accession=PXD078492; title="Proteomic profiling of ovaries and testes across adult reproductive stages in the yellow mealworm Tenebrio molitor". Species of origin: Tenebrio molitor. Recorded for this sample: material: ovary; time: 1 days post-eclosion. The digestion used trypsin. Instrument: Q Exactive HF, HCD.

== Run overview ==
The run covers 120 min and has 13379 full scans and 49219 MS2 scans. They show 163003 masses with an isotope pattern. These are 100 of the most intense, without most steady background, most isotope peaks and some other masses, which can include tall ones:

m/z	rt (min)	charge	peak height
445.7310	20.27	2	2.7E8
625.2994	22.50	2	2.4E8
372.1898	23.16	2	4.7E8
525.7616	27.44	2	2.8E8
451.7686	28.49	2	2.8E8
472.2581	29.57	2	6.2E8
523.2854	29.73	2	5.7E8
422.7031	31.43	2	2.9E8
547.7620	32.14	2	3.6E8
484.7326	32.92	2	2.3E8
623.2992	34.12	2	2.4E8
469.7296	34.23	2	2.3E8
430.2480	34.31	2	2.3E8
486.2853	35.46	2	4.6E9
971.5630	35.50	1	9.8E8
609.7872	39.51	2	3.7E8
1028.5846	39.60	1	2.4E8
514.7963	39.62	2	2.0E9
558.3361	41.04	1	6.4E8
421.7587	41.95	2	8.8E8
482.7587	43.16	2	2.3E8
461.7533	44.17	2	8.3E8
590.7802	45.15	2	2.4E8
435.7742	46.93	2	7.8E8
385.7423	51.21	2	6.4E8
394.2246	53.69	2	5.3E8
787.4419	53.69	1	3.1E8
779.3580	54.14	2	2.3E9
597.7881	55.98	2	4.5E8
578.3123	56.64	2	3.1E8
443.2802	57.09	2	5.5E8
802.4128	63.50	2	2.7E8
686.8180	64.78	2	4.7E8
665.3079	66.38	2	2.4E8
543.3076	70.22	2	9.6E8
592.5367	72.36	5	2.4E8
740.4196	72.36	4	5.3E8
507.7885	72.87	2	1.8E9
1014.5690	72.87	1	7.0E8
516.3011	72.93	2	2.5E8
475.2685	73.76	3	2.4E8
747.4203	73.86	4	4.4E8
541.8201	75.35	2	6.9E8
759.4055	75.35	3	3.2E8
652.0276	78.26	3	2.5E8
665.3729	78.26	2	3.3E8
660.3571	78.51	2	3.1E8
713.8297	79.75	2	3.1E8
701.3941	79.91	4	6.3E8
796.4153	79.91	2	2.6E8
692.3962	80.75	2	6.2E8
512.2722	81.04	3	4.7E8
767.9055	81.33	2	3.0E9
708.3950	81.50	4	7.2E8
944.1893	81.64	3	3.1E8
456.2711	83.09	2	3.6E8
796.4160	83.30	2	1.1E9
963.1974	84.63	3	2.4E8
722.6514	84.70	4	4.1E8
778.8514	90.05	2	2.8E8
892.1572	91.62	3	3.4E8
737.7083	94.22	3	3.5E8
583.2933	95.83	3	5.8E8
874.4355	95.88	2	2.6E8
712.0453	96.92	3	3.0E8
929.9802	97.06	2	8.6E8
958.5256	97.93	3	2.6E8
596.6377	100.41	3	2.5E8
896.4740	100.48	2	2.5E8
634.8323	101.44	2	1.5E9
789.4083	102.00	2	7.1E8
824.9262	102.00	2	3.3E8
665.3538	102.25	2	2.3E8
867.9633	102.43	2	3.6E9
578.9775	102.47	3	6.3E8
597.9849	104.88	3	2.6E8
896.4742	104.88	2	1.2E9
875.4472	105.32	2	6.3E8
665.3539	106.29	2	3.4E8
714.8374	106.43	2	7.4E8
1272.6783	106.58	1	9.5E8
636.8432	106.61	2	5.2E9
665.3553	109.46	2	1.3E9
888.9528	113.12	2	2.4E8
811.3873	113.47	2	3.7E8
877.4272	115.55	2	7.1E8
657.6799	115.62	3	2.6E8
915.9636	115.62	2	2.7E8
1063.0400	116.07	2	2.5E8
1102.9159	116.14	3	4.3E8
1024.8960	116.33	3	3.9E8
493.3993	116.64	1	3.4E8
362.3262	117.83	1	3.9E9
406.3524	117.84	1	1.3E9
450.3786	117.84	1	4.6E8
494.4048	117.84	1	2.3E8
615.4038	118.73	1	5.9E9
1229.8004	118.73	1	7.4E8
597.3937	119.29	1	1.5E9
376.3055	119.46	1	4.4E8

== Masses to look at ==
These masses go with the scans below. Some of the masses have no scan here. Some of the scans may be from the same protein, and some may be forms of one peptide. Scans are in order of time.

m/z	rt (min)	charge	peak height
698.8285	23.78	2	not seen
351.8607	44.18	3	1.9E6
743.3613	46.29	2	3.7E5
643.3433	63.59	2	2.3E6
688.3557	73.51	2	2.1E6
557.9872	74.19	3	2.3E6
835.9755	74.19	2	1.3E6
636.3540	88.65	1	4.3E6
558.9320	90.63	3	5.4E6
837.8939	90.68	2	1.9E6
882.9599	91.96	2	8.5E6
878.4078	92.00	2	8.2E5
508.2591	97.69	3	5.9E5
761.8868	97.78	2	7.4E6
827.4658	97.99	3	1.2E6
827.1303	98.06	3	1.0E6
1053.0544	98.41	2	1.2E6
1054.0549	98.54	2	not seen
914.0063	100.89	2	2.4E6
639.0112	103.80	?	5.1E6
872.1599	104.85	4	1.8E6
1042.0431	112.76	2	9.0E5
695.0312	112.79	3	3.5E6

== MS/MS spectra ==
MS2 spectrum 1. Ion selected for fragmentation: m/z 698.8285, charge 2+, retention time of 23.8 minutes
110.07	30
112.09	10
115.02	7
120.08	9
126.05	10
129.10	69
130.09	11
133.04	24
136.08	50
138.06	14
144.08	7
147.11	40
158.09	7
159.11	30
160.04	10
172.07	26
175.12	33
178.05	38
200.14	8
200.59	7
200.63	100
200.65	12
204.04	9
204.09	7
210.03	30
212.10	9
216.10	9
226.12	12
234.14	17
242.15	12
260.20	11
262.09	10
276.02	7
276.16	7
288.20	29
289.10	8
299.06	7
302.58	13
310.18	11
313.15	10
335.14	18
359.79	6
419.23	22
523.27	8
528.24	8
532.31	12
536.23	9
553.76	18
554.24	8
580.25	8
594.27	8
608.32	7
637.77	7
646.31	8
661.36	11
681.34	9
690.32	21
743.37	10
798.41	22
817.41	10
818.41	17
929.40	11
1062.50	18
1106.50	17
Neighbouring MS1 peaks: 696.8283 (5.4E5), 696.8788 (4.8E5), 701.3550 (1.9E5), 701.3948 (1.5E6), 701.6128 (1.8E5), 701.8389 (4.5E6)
Shortlist:
* NGYTYHEIGQSK [99%]
Source protein: BTB domain-containing protein (GEV33_013161, A0A8J6H7Q3)
What each peak is:
147.11	y1+
234.14	y2+
419.23	y4+
532.31	y5+
661.36	y6+
798.41	y7+
172.07	b2+
335.14	b3+
129.10	y1-H2O+
130.09	y1-NH3+
144.08	a2+
690.32	precursor-NH3++
110.07	immonium H
136.08	immonium Y

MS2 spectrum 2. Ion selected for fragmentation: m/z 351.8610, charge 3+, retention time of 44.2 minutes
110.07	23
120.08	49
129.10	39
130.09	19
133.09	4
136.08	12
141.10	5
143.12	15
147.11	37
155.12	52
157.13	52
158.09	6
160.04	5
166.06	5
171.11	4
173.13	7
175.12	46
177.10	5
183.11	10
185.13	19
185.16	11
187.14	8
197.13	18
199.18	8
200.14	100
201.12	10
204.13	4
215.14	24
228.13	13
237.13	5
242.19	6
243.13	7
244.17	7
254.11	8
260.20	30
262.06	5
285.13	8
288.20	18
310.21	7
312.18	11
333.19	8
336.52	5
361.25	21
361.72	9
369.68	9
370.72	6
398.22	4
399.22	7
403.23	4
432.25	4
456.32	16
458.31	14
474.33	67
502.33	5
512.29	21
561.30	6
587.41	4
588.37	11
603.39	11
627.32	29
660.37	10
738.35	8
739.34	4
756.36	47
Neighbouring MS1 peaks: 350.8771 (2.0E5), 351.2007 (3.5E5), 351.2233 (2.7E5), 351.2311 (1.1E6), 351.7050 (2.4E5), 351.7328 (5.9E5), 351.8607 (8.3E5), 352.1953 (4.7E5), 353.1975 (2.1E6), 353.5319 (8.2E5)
Shortlist:
* LAIEDSLHR [99%]
Source protein: MoaB/Mog domain-containing protein (GEV33_007978, A0A8J6HI54)
What each peak is:
175.12	y1+
312.18	y2+
512.29	y4+
627.32	y5+
756.36	y6+
185.13	b2+
158.09	y1-NH3+
738.35	y6-H2O+
739.34	y6-NH3+
369.68	y6-H2O++
157.13	a2+
110.07	immonium H

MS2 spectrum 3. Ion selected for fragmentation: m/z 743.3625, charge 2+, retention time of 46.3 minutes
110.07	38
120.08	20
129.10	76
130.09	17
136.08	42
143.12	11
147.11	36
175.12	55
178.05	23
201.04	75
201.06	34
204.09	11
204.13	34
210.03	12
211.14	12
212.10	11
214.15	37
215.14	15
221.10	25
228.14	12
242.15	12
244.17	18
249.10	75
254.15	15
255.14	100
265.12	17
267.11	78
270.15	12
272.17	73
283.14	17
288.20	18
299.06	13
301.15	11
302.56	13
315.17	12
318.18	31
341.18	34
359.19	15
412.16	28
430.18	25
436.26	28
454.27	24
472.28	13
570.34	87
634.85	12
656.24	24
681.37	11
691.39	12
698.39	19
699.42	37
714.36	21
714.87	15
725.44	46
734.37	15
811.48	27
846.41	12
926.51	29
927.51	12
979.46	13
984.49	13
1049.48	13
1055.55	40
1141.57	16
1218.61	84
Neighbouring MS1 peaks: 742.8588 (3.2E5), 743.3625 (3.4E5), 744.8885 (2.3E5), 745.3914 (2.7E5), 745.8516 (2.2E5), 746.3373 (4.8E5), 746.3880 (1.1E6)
Shortlist:
* EHYEDLQPGQIR via the M+1 peak [99%]
Source protein: MoaB/Mog domain-containing protein (GEV33_007978, A0A8J6HI54)
What each peak is:
175.12	y1+
288.20	y2+
570.34	y5+
698.39	y6+
811.48	y7+
926.51	y8+
1055.55	y9+
1218.61	y10+
267.11	b2+
430.18	b3+
681.37	y6-NH3+
341.18	y6-NH3++
249.10	b2-H2O+
412.16	b3-H2O+
656.24	b5-H2O+
283.14	int. QPG
110.07	immonium H
136.08	immonium Y

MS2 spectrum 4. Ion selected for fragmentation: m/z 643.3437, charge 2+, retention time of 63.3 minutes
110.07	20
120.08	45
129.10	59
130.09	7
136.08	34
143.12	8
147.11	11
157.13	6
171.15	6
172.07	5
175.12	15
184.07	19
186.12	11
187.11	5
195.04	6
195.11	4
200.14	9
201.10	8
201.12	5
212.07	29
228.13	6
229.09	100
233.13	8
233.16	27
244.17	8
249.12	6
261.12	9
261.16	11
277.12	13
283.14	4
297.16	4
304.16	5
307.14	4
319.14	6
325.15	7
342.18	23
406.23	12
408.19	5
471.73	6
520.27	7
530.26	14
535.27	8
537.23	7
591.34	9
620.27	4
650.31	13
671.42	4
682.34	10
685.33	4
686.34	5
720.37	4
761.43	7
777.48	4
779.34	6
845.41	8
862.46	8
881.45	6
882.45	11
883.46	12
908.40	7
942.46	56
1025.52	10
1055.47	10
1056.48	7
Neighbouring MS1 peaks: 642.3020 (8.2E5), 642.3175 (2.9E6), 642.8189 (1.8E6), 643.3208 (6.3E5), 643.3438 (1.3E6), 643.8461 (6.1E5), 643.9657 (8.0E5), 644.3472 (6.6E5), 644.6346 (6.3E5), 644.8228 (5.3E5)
Shortlist:
* FIYTGAITSNAK [90%]
Source protein: BTB domain-containing protein (GEV33_013161, A0A8J6H7Q3)
What each peak is:
147.11	y1+
520.27	y5+
862.46	y9+
1025.52	y10+
261.16	b2+
129.10	y1-H2O+
130.09	y1-NH3+
200.14	y2-H2O+
201.12	y2-NH3+
233.16	a2+
120.08	immonium F
136.08	immonium Y
Another precursor seems to contribute: NNIPYFETSAK/2 at m/z 642.32, with b2+ 229.09, b3+ 342.18, y4+ 406.23, y5+ 535.27, y6+ 682.34, y8+ 942.46

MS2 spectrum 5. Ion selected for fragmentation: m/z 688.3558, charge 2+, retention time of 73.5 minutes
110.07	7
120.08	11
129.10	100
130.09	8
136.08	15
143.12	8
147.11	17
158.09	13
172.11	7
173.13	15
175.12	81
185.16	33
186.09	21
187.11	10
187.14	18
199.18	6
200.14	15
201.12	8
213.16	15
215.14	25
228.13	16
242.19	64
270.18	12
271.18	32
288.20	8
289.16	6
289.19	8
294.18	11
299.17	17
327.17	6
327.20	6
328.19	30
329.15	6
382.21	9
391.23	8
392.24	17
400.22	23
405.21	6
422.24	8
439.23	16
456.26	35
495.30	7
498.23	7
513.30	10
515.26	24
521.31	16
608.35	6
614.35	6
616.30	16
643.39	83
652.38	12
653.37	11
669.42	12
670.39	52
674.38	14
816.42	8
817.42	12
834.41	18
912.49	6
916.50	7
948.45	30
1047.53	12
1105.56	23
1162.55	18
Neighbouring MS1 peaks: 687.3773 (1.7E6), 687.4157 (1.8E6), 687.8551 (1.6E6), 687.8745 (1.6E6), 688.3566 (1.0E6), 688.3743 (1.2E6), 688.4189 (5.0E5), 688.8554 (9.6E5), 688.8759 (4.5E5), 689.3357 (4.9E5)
Shortlist:
* LVDVNFATPENR via the M+1 peak [99%]
Source protein: BTB domain-containing protein (GEV33_013161, A0A8J6H7Q3)
What each peak is:
175.12	y1+
289.16	y2+
515.26	y4+
616.30	y5+
834.41	y7+
948.45	y8+
1047.53	y9+
1162.55	y10+
213.16	b2+
328.19	b3+
158.09	y1-NH3+
498.23	y4-NH3+
185.16	a2+
329.15	int. DVN
120.08	immonium F

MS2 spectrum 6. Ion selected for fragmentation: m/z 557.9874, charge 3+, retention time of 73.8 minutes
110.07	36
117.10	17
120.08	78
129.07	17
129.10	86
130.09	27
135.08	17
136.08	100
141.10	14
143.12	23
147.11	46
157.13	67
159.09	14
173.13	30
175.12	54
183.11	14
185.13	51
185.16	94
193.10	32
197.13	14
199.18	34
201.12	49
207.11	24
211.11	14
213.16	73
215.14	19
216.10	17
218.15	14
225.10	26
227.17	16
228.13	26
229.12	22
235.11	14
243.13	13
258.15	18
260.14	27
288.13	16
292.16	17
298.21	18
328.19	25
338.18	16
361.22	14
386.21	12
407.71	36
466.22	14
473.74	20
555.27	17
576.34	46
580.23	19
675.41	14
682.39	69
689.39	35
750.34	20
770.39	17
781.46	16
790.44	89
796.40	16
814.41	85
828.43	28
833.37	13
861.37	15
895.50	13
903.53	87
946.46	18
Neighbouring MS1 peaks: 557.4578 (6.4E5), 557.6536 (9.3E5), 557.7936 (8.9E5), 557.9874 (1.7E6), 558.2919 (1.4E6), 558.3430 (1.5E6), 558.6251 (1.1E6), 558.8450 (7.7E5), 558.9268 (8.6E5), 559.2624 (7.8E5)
Shortlist:
* SLRPLDVNTVTASVAK via the M+1 peak [99%]
Source protein: Pyruvate dehydrogenase E1 component subunit beta, mitochondrial (GEV33_007951, A0A8J6H9Z0)
What each peak is:
147.11	y1+
218.15	y2+
576.34	y6+
675.41	y7+
201.12	b2+
682.39	b6+
781.46	b7+
895.50	b8+
129.10	y1-H2O+
130.09	y1-NH3+
183.11	b2-H2O+
173.13	a2+

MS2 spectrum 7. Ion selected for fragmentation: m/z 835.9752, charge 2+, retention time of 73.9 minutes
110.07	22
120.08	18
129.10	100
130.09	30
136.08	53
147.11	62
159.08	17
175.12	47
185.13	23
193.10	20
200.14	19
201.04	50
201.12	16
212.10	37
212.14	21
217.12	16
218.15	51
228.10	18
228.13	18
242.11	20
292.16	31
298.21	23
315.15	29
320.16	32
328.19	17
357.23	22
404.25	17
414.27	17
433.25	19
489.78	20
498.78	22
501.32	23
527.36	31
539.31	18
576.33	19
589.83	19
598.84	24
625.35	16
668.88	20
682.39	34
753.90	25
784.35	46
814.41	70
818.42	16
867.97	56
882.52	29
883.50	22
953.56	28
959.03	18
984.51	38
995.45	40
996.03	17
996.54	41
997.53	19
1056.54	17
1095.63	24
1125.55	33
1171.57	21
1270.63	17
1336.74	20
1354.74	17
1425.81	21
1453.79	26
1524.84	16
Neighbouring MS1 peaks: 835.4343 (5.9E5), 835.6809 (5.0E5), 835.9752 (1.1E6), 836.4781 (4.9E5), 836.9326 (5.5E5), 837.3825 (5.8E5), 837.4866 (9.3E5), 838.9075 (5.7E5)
Shortlist:
* SLRPLDVNTVTASVAK [99%]
Source protein: Pyruvate dehydrogenase E1 component subunit beta, mitochondrial (GEV33_007951, A0A8J6H9Z0)
What each peak is:
147.11	y1+
218.15	y2+
404.25	y4+
576.33	y6+
201.12	b2+
357.23	b3+
682.39	b6+
996.54	b9+
498.78	b9++
1095.63	b10+
598.84	b11++
1354.74	b13+
1453.79	b14+
1524.84	b15+
129.10	y1-H2O+
130.09	y1-NH3+
200.14	y2-H2O+
489.78	b9-H2O++
539.31	b10-H2O++
589.83	b11-H2O++
625.35	b12-H2O++
1336.74	b13-H2O+
668.88	b13-H2O++
753.90	b15-H2O++
1425.81	a14+
328.19	int. LDV

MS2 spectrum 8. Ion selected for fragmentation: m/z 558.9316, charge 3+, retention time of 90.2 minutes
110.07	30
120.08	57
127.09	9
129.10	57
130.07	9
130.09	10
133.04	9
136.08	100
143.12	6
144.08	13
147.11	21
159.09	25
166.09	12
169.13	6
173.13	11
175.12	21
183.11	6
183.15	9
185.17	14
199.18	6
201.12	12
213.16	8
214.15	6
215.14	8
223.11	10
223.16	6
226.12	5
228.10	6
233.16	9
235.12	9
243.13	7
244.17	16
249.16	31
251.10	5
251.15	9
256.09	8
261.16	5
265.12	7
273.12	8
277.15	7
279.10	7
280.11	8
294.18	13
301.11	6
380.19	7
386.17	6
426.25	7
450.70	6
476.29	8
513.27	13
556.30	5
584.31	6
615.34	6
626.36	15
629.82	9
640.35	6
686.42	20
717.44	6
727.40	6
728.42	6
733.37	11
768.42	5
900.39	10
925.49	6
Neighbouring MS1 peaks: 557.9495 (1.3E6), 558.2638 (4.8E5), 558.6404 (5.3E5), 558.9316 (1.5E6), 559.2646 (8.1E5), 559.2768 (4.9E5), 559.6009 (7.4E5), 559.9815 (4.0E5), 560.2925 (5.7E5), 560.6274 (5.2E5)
Shortlist:
* LYDDGSYKPHIYGF [90%]
Source protein: Cuticle structural protein PCP9.2, post-ecdysial (Q7M478)
What each peak is:
166.09	y1+
223.11	y2+
386.17	y3+
733.37	y6+
277.15	b2+
249.16	a2+
110.07	immonium H
120.08	immonium F
136.08	immonium Y

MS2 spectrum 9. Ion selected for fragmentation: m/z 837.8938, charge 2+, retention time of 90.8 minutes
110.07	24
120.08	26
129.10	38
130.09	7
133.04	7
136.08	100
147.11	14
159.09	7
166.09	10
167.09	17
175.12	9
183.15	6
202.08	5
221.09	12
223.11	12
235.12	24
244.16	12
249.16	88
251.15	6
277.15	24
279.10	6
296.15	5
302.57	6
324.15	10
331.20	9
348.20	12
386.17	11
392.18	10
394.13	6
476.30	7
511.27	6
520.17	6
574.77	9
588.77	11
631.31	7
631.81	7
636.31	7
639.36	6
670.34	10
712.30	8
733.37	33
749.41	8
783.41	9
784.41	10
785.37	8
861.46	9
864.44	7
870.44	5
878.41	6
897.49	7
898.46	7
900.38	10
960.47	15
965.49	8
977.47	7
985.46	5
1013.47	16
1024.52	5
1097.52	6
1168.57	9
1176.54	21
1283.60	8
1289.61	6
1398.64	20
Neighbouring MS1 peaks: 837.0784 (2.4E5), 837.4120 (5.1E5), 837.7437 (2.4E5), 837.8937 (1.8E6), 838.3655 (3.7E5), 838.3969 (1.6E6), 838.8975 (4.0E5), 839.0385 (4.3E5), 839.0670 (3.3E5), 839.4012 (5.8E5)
The same neutral mass as scan 8, in a different charge state. Shared peaks include that scan's b2+, y1+, y2+, y3+ and y6+.
Shortlist:
* LYDDGSYKPHIYGF [99%]
Source protein: Cuticle structural protein PCP9.2, post-ecdysial (Q7M478)
What each peak is:
166.09	y1+
223.11	y2+
386.17	y3+
636.31	y5+
733.37	y6+
861.46	y7+
1024.52	y8+
1168.57	y10+
1283.60	y11+
1398.64	y12+
277.15	b2+
392.18	b3+
1176.54	b10+
588.77	b10++
1289.61	b11+
249.16	a2+
221.09	int. YG
235.12	int. PH
251.15	int. HI
279.10	int. YD
348.20	int. PHI
394.13	int. YDD
476.30	int. KPHI
511.27	int. PHIY
110.07	immonium H
120.08	immonium F
136.08	immonium Y

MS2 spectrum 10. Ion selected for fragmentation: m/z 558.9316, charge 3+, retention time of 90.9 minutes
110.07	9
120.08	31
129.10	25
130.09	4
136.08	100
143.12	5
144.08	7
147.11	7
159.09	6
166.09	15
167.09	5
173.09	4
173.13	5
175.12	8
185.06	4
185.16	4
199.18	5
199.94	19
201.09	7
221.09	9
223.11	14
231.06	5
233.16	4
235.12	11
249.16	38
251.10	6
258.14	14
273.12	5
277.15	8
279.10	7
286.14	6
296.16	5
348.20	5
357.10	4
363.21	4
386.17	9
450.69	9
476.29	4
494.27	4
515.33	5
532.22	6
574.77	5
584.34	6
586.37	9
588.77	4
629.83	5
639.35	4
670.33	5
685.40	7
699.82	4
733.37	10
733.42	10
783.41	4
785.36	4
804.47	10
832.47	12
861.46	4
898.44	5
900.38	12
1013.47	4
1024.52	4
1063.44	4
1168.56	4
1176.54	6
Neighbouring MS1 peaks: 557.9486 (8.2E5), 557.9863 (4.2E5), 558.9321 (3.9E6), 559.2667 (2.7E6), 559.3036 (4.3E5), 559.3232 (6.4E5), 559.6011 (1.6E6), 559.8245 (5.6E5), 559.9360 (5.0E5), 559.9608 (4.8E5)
Same precursor as scan 8. Recurring here: scan 8's b2+, y1+, y2+, y3+ and y6+.
Shortlist:
* LYDDGSYKPHIYGF [99%]
Source protein: Cuticle structural protein PCP9.2, post-ecdysial (Q7M478)
What each peak is:
166.09	y1+
223.11	y2+
386.17	y3+
733.37	y6+
861.46	y7+
1024.52	y8+
1168.56	y10+
699.82	y12++
277.15	b2+
1176.54	b10+
588.77	b10++
249.16	a2+
221.09	int. YG
231.06	int. DD
235.12	int. PH
251.10	int. SY
279.10	int. YD
348.20	int. PHI
363.21	int. KPH
476.29	int. KPHI
110.07	immonium H
120.08	immonium F
136.08	immonium Y

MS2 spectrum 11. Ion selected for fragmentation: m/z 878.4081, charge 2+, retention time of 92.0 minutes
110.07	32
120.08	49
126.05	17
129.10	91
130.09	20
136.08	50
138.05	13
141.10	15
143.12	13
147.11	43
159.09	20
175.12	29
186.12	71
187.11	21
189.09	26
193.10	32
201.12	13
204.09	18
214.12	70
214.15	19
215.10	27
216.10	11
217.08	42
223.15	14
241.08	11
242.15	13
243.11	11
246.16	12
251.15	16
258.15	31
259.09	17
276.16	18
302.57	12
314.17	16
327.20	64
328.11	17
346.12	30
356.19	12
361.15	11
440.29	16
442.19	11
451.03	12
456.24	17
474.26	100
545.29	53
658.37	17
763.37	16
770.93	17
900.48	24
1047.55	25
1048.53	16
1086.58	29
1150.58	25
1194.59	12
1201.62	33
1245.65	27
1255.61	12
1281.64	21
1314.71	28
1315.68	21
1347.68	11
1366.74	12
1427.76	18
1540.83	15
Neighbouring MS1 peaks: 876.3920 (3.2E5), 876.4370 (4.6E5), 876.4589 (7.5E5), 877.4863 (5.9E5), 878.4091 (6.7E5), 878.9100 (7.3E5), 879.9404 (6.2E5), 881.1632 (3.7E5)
Shortlist:
* SEEESFFNQIAPTEK [99%]
Source protein: DNA helicase MCM8 (GEV33_009882, A0A8J6L9C1)
What each peak is:
147.11	y1+
276.16	y2+
474.26	y4+
545.29	y5+
658.37	y6+
900.48	y8+
1047.55	y9+
1194.59	y10+
1281.64	y11+
217.08	b2+
346.12	b3+
129.10	y1-H2O+
130.09	y1-NH3+
258.15	y2-H2O+
456.24	y4-H2O+
328.11	b3-H2O+
189.09	a2+
356.19	int. NQI
120.08	immonium F

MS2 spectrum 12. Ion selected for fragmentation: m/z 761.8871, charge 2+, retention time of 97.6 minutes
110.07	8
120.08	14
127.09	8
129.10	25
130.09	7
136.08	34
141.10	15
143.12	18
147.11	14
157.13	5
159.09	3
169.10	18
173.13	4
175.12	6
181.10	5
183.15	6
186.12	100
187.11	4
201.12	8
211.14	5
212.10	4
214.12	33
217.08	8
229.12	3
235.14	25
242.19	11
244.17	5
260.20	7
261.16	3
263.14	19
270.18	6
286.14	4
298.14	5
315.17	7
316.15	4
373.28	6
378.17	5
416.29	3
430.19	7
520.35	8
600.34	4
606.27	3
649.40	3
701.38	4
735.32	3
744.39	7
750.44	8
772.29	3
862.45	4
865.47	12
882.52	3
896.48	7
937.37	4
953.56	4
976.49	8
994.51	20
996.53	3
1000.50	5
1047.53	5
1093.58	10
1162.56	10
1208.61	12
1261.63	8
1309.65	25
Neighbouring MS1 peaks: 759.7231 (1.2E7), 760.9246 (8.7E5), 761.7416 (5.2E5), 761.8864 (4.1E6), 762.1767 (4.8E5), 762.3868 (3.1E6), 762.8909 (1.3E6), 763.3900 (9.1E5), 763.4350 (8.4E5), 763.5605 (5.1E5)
Shortlist:
* NVTDVEDTEFLLK [99%]
Source protein: Anamorsin homolog (GEV33_008627, A0A8J6LBD5)
What each peak is:
147.11	y1+
260.20	y2+
373.28	y3+
520.35	y4+
750.44	y6+
865.47	y7+
994.51	y8+
1093.58	y9+
1208.61	y10+
1309.65	y11+
214.12	b2+
315.17	b3+
430.19	b4+
129.10	y1-H2O+
130.09	y1-NH3+
242.19	y2-H2O+
976.49	y8-H2O+
298.14	b3-NH3+
186.12	a2+
173.13	int. VT-CO
201.12	int. VT
217.08	int. TD
229.12	int. VE
261.16	int. FL
316.15	int. VTD
378.17	int. TEF
120.08	immonium F

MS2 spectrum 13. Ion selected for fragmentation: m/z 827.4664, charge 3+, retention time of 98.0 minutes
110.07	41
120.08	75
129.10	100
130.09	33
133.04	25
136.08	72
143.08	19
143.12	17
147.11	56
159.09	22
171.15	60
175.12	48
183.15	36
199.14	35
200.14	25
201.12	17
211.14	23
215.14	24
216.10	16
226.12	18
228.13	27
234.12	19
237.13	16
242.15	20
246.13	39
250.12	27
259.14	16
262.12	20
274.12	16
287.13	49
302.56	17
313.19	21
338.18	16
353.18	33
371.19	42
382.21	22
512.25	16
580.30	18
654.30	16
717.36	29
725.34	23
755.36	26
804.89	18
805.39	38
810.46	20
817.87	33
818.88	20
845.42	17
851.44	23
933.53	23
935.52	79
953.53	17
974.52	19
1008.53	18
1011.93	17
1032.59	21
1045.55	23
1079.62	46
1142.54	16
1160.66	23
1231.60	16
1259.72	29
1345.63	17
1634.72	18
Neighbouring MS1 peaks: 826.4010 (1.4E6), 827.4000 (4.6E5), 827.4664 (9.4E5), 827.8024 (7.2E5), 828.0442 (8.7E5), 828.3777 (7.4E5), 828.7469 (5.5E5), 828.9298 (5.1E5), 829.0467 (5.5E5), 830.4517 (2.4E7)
Shortlist:
* IGTGAPIPTGANAVVQVEDTTVLKK via the M+1 peak [90%]
Source protein: MoaB/Mog domain-containing protein (GEV33_007978, A0A8J6HI54)
What each peak is:
147.11	y1+
933.53	y8+
1032.59	y9+
1160.66	y10+
1259.72	y11+
935.52	y18++
129.10	y1-H2O+
130.09	y1-NH3+
382.21	b5-H2O+
143.12	a2+

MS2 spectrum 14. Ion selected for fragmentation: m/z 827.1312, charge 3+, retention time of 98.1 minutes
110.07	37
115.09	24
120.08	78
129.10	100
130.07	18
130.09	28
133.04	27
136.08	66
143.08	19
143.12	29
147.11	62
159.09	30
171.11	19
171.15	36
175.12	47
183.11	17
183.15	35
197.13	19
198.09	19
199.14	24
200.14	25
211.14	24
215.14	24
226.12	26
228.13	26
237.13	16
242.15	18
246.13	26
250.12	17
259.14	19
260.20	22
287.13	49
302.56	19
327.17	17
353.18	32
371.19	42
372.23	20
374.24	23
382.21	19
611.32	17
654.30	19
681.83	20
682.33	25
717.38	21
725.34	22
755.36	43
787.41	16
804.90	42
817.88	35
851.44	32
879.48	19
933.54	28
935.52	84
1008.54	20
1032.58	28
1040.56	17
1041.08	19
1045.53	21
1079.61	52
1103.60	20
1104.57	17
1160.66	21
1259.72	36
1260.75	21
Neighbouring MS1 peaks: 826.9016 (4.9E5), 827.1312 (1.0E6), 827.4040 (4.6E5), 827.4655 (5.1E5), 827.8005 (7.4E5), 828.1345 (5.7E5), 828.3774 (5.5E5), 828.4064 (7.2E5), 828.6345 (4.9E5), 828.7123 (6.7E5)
Shortlist:
* IGTGAPIPTGANAVVQVEDTTVLKK [90%]
Source protein: MoaB/Mog domain-containing protein (GEV33_007978, A0A8J6HI54)
What each peak is:
147.11	y1+
933.54	y8+
1032.58	y9+
1160.66	y10+
1259.72	y11+
935.52	y18++
171.11	b2+
129.10	y1-H2O+
130.09	y1-NH3+
382.21	b5-H2O+
1103.60	b13-H2O+
1104.57	b13-NH3+
143.12	a2+
226.12	int. GAP
287.13	int. GTGA
327.17	int. TGAP

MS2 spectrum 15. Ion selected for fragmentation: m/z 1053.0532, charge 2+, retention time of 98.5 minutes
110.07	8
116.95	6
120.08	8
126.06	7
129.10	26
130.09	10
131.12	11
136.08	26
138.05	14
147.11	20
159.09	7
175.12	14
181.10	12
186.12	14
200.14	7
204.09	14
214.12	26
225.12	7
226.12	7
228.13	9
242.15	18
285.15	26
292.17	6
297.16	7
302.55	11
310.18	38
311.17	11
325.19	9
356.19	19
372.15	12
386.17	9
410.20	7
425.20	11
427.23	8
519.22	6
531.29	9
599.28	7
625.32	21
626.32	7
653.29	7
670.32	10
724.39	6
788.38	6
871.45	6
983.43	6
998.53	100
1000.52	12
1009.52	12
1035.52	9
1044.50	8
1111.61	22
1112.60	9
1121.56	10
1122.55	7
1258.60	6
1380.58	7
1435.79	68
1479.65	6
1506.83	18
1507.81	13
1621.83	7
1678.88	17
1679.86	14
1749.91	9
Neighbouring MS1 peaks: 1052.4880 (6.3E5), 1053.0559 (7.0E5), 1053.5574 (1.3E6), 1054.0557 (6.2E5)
Shortlist:
* NVAAAGDAPNLLPLQEGEAVR [99%]
Source protein: MoaB/Mog domain-containing protein (GEV33_007978, A0A8J6HI54)
What each peak is:
175.12	y1+
531.29	y5+
788.38	y7+
998.53	y9+
1111.61	y10+
1435.79	y13+
1506.83	y14+
1678.88	y16+
1749.91	y17+
214.12	b2+
285.15	b3+
356.19	b4+
427.23	b5+
599.28	b7+
670.32	b8+
410.20	b5-NH3+
653.29	b8-NH3+
186.12	a2+
200.14	int. NL-CO
228.13	int. NL
242.15	int. LQ
325.19	int. PNL

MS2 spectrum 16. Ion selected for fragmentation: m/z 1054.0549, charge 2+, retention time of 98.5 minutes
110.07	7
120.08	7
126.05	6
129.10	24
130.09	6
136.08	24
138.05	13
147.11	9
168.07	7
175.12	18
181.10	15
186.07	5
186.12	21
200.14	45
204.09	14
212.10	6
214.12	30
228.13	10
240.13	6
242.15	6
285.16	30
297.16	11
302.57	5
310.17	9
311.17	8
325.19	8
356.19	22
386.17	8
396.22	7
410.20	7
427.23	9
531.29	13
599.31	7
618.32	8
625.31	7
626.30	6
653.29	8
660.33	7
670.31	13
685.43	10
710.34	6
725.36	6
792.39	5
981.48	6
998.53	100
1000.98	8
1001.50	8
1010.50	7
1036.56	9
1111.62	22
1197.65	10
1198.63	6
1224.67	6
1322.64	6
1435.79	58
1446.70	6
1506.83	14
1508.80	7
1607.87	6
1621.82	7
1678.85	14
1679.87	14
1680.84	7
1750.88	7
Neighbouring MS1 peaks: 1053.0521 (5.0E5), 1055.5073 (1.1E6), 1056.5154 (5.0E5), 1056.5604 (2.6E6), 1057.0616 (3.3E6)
Shortlist:
* NVAAAGDAPNLLPLQEGEAVR via the M+2 peak [99%]
Source protein: MoaB/Mog domain-containing protein (GEV33_007978, A0A8J6HI54)
What each peak is:
175.12	y1+
531.29	y5+
660.33	y6+
998.53	y9+
1111.62	y10+
1435.79	y13+
1506.83	y14+
214.12	b2+
285.16	b3+
356.19	b4+
427.23	b5+
670.31	b8+
410.20	b5-NH3+
653.29	b8-NH3+
186.12	a2+
212.10	int. PN
228.13	int. NL
242.15	int. LQ
325.19	int. PNL
396.22	int. APNL

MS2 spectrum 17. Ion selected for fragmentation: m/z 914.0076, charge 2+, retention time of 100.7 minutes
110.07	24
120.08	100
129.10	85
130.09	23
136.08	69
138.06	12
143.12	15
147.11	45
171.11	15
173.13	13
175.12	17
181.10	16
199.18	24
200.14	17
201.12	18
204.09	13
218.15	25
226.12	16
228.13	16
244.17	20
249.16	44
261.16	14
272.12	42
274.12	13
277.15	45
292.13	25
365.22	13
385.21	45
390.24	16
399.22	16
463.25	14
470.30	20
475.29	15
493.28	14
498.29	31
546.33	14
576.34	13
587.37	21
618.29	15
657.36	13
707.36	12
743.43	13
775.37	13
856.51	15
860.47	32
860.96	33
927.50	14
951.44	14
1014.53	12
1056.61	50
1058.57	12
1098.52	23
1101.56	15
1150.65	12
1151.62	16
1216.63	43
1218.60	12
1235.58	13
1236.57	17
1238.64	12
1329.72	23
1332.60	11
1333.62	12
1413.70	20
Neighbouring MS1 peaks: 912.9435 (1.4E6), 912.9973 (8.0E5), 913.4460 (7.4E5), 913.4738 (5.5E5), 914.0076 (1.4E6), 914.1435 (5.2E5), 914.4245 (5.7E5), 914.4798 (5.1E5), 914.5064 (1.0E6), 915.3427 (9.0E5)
Shortlist:
* LIDGVIC[Carbamidomethyl]PVTNVATLNK [99%]
Source protein: BTB domain-containing protein (GEV33_013161, A0A8J6H7Q3)
What each peak is:
147.11	y1+
261.16	y2+
475.29	y4+
546.33	y5+
860.47	y8+
1056.61	y10+
1216.63	y11+
1329.72	y12+
399.22	b4+
498.29	b5+
129.10	y1-H2O+
130.09	y1-NH3+
199.18	a2+
470.30	a5+
272.12	int. DGV
385.21	int. IDGV

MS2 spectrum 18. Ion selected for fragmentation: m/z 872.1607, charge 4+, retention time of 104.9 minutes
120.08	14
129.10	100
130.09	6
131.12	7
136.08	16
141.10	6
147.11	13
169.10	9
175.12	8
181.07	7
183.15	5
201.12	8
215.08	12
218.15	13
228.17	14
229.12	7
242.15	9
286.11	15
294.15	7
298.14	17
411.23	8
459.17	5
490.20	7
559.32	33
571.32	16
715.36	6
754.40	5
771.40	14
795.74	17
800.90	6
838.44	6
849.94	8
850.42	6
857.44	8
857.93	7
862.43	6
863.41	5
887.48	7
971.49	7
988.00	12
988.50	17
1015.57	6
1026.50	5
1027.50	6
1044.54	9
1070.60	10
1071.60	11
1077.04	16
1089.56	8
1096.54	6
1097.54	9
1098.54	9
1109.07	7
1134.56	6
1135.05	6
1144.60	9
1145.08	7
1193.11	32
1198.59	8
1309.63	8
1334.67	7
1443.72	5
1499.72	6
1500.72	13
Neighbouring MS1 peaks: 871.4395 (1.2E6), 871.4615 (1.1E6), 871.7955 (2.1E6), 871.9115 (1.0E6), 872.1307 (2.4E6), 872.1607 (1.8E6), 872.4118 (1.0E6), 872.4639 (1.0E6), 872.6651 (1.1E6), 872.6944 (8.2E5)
Shortlist:
* LDDDVDEAETIDPDNLLDDDDLKKPDPSSLR via the M+2 peak [90%]
Source protein: Anamorsin homolog (GEV33_008627, A0A8J6LBD5)
What each peak is:
175.12	y1+
559.32	y5+
771.40	y7+
800.90	y14++
857.44	y15++
1077.04	y19++
1134.56	y20++
229.12	b2+
459.17	b4+
201.12	a2+

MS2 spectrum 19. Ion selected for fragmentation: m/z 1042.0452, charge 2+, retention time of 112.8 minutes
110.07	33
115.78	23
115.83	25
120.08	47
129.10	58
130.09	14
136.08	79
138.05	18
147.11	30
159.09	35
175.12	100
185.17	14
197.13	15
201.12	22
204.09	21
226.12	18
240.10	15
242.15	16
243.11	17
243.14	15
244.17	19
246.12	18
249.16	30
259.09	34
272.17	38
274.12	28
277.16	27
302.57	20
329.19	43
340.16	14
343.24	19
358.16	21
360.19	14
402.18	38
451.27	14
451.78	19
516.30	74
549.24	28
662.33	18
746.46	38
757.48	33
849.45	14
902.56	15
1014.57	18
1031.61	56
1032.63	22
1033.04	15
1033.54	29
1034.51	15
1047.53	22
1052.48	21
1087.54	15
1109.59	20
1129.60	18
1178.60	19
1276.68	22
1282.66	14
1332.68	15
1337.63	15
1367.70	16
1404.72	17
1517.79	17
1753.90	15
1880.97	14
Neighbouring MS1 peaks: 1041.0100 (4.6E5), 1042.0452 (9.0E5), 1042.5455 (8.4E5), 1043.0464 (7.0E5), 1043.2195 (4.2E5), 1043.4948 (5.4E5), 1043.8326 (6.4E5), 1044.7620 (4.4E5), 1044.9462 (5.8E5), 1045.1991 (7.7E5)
Shortlist:
* SWQFLQFDERPVVYIR [99%]
Source protein: BTB domain-containing protein (GEV33_013161, A0A8J6H7Q3)
What each peak is:
175.12	y1+
451.27	y3+
746.46	y6+
902.56	y7+
1031.61	y8+
516.30	y8++
274.12	b2+
402.18	b3+
549.24	b4+
662.33	b5+
1052.48	b8+
1337.63	b10+
1014.57	y8-NH3+
1129.60	y9-NH3+
1276.68	y10-NH3+
1404.72	y11-NH3+
1517.79	y12-NH3+
246.12	a2+
1033.04	precursor-H2O++
1033.54	precursor-NH3++
197.13	int. PV
242.15	int. LQ
249.16	int. YI-CO
277.16	int. YI
120.08	immonium F
136.08	immonium Y
159.09	immonium W

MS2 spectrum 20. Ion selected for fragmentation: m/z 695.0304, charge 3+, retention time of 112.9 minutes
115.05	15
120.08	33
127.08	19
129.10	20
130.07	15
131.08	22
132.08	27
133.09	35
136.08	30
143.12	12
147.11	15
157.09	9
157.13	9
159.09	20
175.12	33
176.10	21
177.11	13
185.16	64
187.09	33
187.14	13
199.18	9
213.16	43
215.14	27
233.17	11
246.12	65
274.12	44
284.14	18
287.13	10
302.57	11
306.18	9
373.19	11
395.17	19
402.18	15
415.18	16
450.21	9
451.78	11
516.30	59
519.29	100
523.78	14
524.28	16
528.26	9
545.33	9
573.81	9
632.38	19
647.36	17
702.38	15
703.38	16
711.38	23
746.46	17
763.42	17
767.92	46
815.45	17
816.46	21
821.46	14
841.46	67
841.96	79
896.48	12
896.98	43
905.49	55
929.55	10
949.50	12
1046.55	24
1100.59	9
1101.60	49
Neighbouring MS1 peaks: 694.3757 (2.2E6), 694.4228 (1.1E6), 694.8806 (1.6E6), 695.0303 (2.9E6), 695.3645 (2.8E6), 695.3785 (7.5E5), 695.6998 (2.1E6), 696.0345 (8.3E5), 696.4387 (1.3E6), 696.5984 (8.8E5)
The same neutral mass as scan 19, at another charge and at about the same time. The peaks in common include scan 19's b2+, b3+, y1+, y6+ and y8++.
Shortlist:
* SWQFLQFDERPVVYIR [99%]
Source protein: BTB domain-containing protein (GEV33_013161, A0A8J6H7Q3)
What each peak is:
175.12	y1+
746.46	y6+
451.78	y7++
516.30	y8++
573.81	y9++
647.36	y10++
711.38	y11++
767.92	y12++
841.46	y13++
905.49	y14++
274.12	b2+
402.18	b3+
632.38	y5-NH3+
702.38	y11-H2O++
896.48	y14-H2O++
896.98	y14-NH3++
246.12	a2+
120.08	immonium F
136.08	immonium Y
159.09	immonium W
841.96	y13++ M+1

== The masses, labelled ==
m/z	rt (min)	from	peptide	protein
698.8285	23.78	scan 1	NGYTYHEIGQSK	BTB domain-containing protein (A0A8J6H7Q3)
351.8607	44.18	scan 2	LAIEDSLHR	MoaB/Mog domain-containing protein (A0A8J6HI54)
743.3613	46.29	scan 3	EHYEDLQPGQIR via the M+1 peak	MoaB/Mog domain-containing protein (A0A8J6HI54)
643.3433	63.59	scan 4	FIYTGAITSNAK	BTB domain-containing protein (A0A8J6H7Q3)
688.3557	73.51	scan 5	LVDVNFATPENR via the M+1 peak	BTB domain-containing protein (A0A8J6H7Q3)
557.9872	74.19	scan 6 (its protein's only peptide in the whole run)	SLRPLDVNTVTASVAK via the M+1 peak	Pyruvate dehydrogenase E1 component subunit beta, mitochondrial (A0A8J6H9Z0) (rests on one peptide)
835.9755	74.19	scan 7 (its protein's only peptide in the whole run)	SLRPLDVNTVTASVAK	Pyruvate dehydrogenase E1 component subunit beta, mitochondrial (A0A8J6H9Z0) (rests on one peptide)
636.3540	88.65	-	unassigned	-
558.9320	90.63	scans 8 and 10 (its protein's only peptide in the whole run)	LYDDGSYKPHIYGF	Cuticle structural protein PCP9.2, post-ecdysial (Q7M478) (rests on one peptide)
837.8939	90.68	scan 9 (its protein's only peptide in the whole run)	LYDDGSYKPHIYGF	Cuticle structural protein PCP9.2, post-ecdysial (Q7M478) (rests on one peptide)
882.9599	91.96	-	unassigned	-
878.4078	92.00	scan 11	SEEESFFNQIAPTEK	DNA helicase MCM8 (A0A8J6L9C1)
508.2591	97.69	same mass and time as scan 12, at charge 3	NVTDVEDTEFLLK	Anamorsin homolog (A0A8J6LBD5)
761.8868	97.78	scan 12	NVTDVEDTEFLLK	Anamorsin homolog (A0A8J6LBD5)
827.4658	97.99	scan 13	IGTGAPIPTGANAVVQVEDTTVLKK via the M+1 peak	MoaB/Mog domain-containing protein (A0A8J6HI54)
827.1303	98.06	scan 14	IGTGAPIPTGANAVVQVEDTTVLKK	MoaB/Mog domain-containing protein (A0A8J6HI54)
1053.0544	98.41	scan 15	NVAAAGDAPNLLPLQEGEAVR	MoaB/Mog domain-containing protein (A0A8J6HI54)
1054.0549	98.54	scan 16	NVAAAGDAPNLLPLQEGEAVR via the M+2 peak	MoaB/Mog domain-containing protein (A0A8J6HI54)
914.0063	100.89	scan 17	LIDGVIC[Carbamidomethyl]PVTNVATLNK	BTB domain-containing protein (A0A8J6H7Q3)
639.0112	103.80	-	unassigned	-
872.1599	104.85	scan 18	LDDDVDEAETIDPDNLLDDDDLKKPDPSSLR via the M+2 peak	Anamorsin homolog (A0A8J6LBD5)
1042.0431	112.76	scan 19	SWQFLQFDERPVVYIR	BTB domain-containing protein (A0A8J6H7Q3)
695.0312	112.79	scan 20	SWQFLQFDERPVVYIR	BTB domain-containing protein (A0A8J6H7Q3)

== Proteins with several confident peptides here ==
- Scans 1, 4, 5, 17, 19 and 20: 5 peptides of BTB domain-containing protein (GEV33_013161, A0A8J6H7Q3). These scans cover residues 695-706, 869-880, 1009-1025, 1050-1061 and 1113-1128 of its 2419 residues.
- Scans 2, 3, 13, 14, 15 and 16: 4 peptides of MoaB/Mog domain-containing protein (GEV33_007978, A0A8J6HI54). These scans cover residues 225-233, 271-316 and 391-402 of its 651 residues.
- Scans 12 and 18: 2 peptides of Anamorsin homolog (GEV33_008627, A0A8J6LBD5). These scans cover residues 2305-2317 and 2363-2393 of its 2471 residues.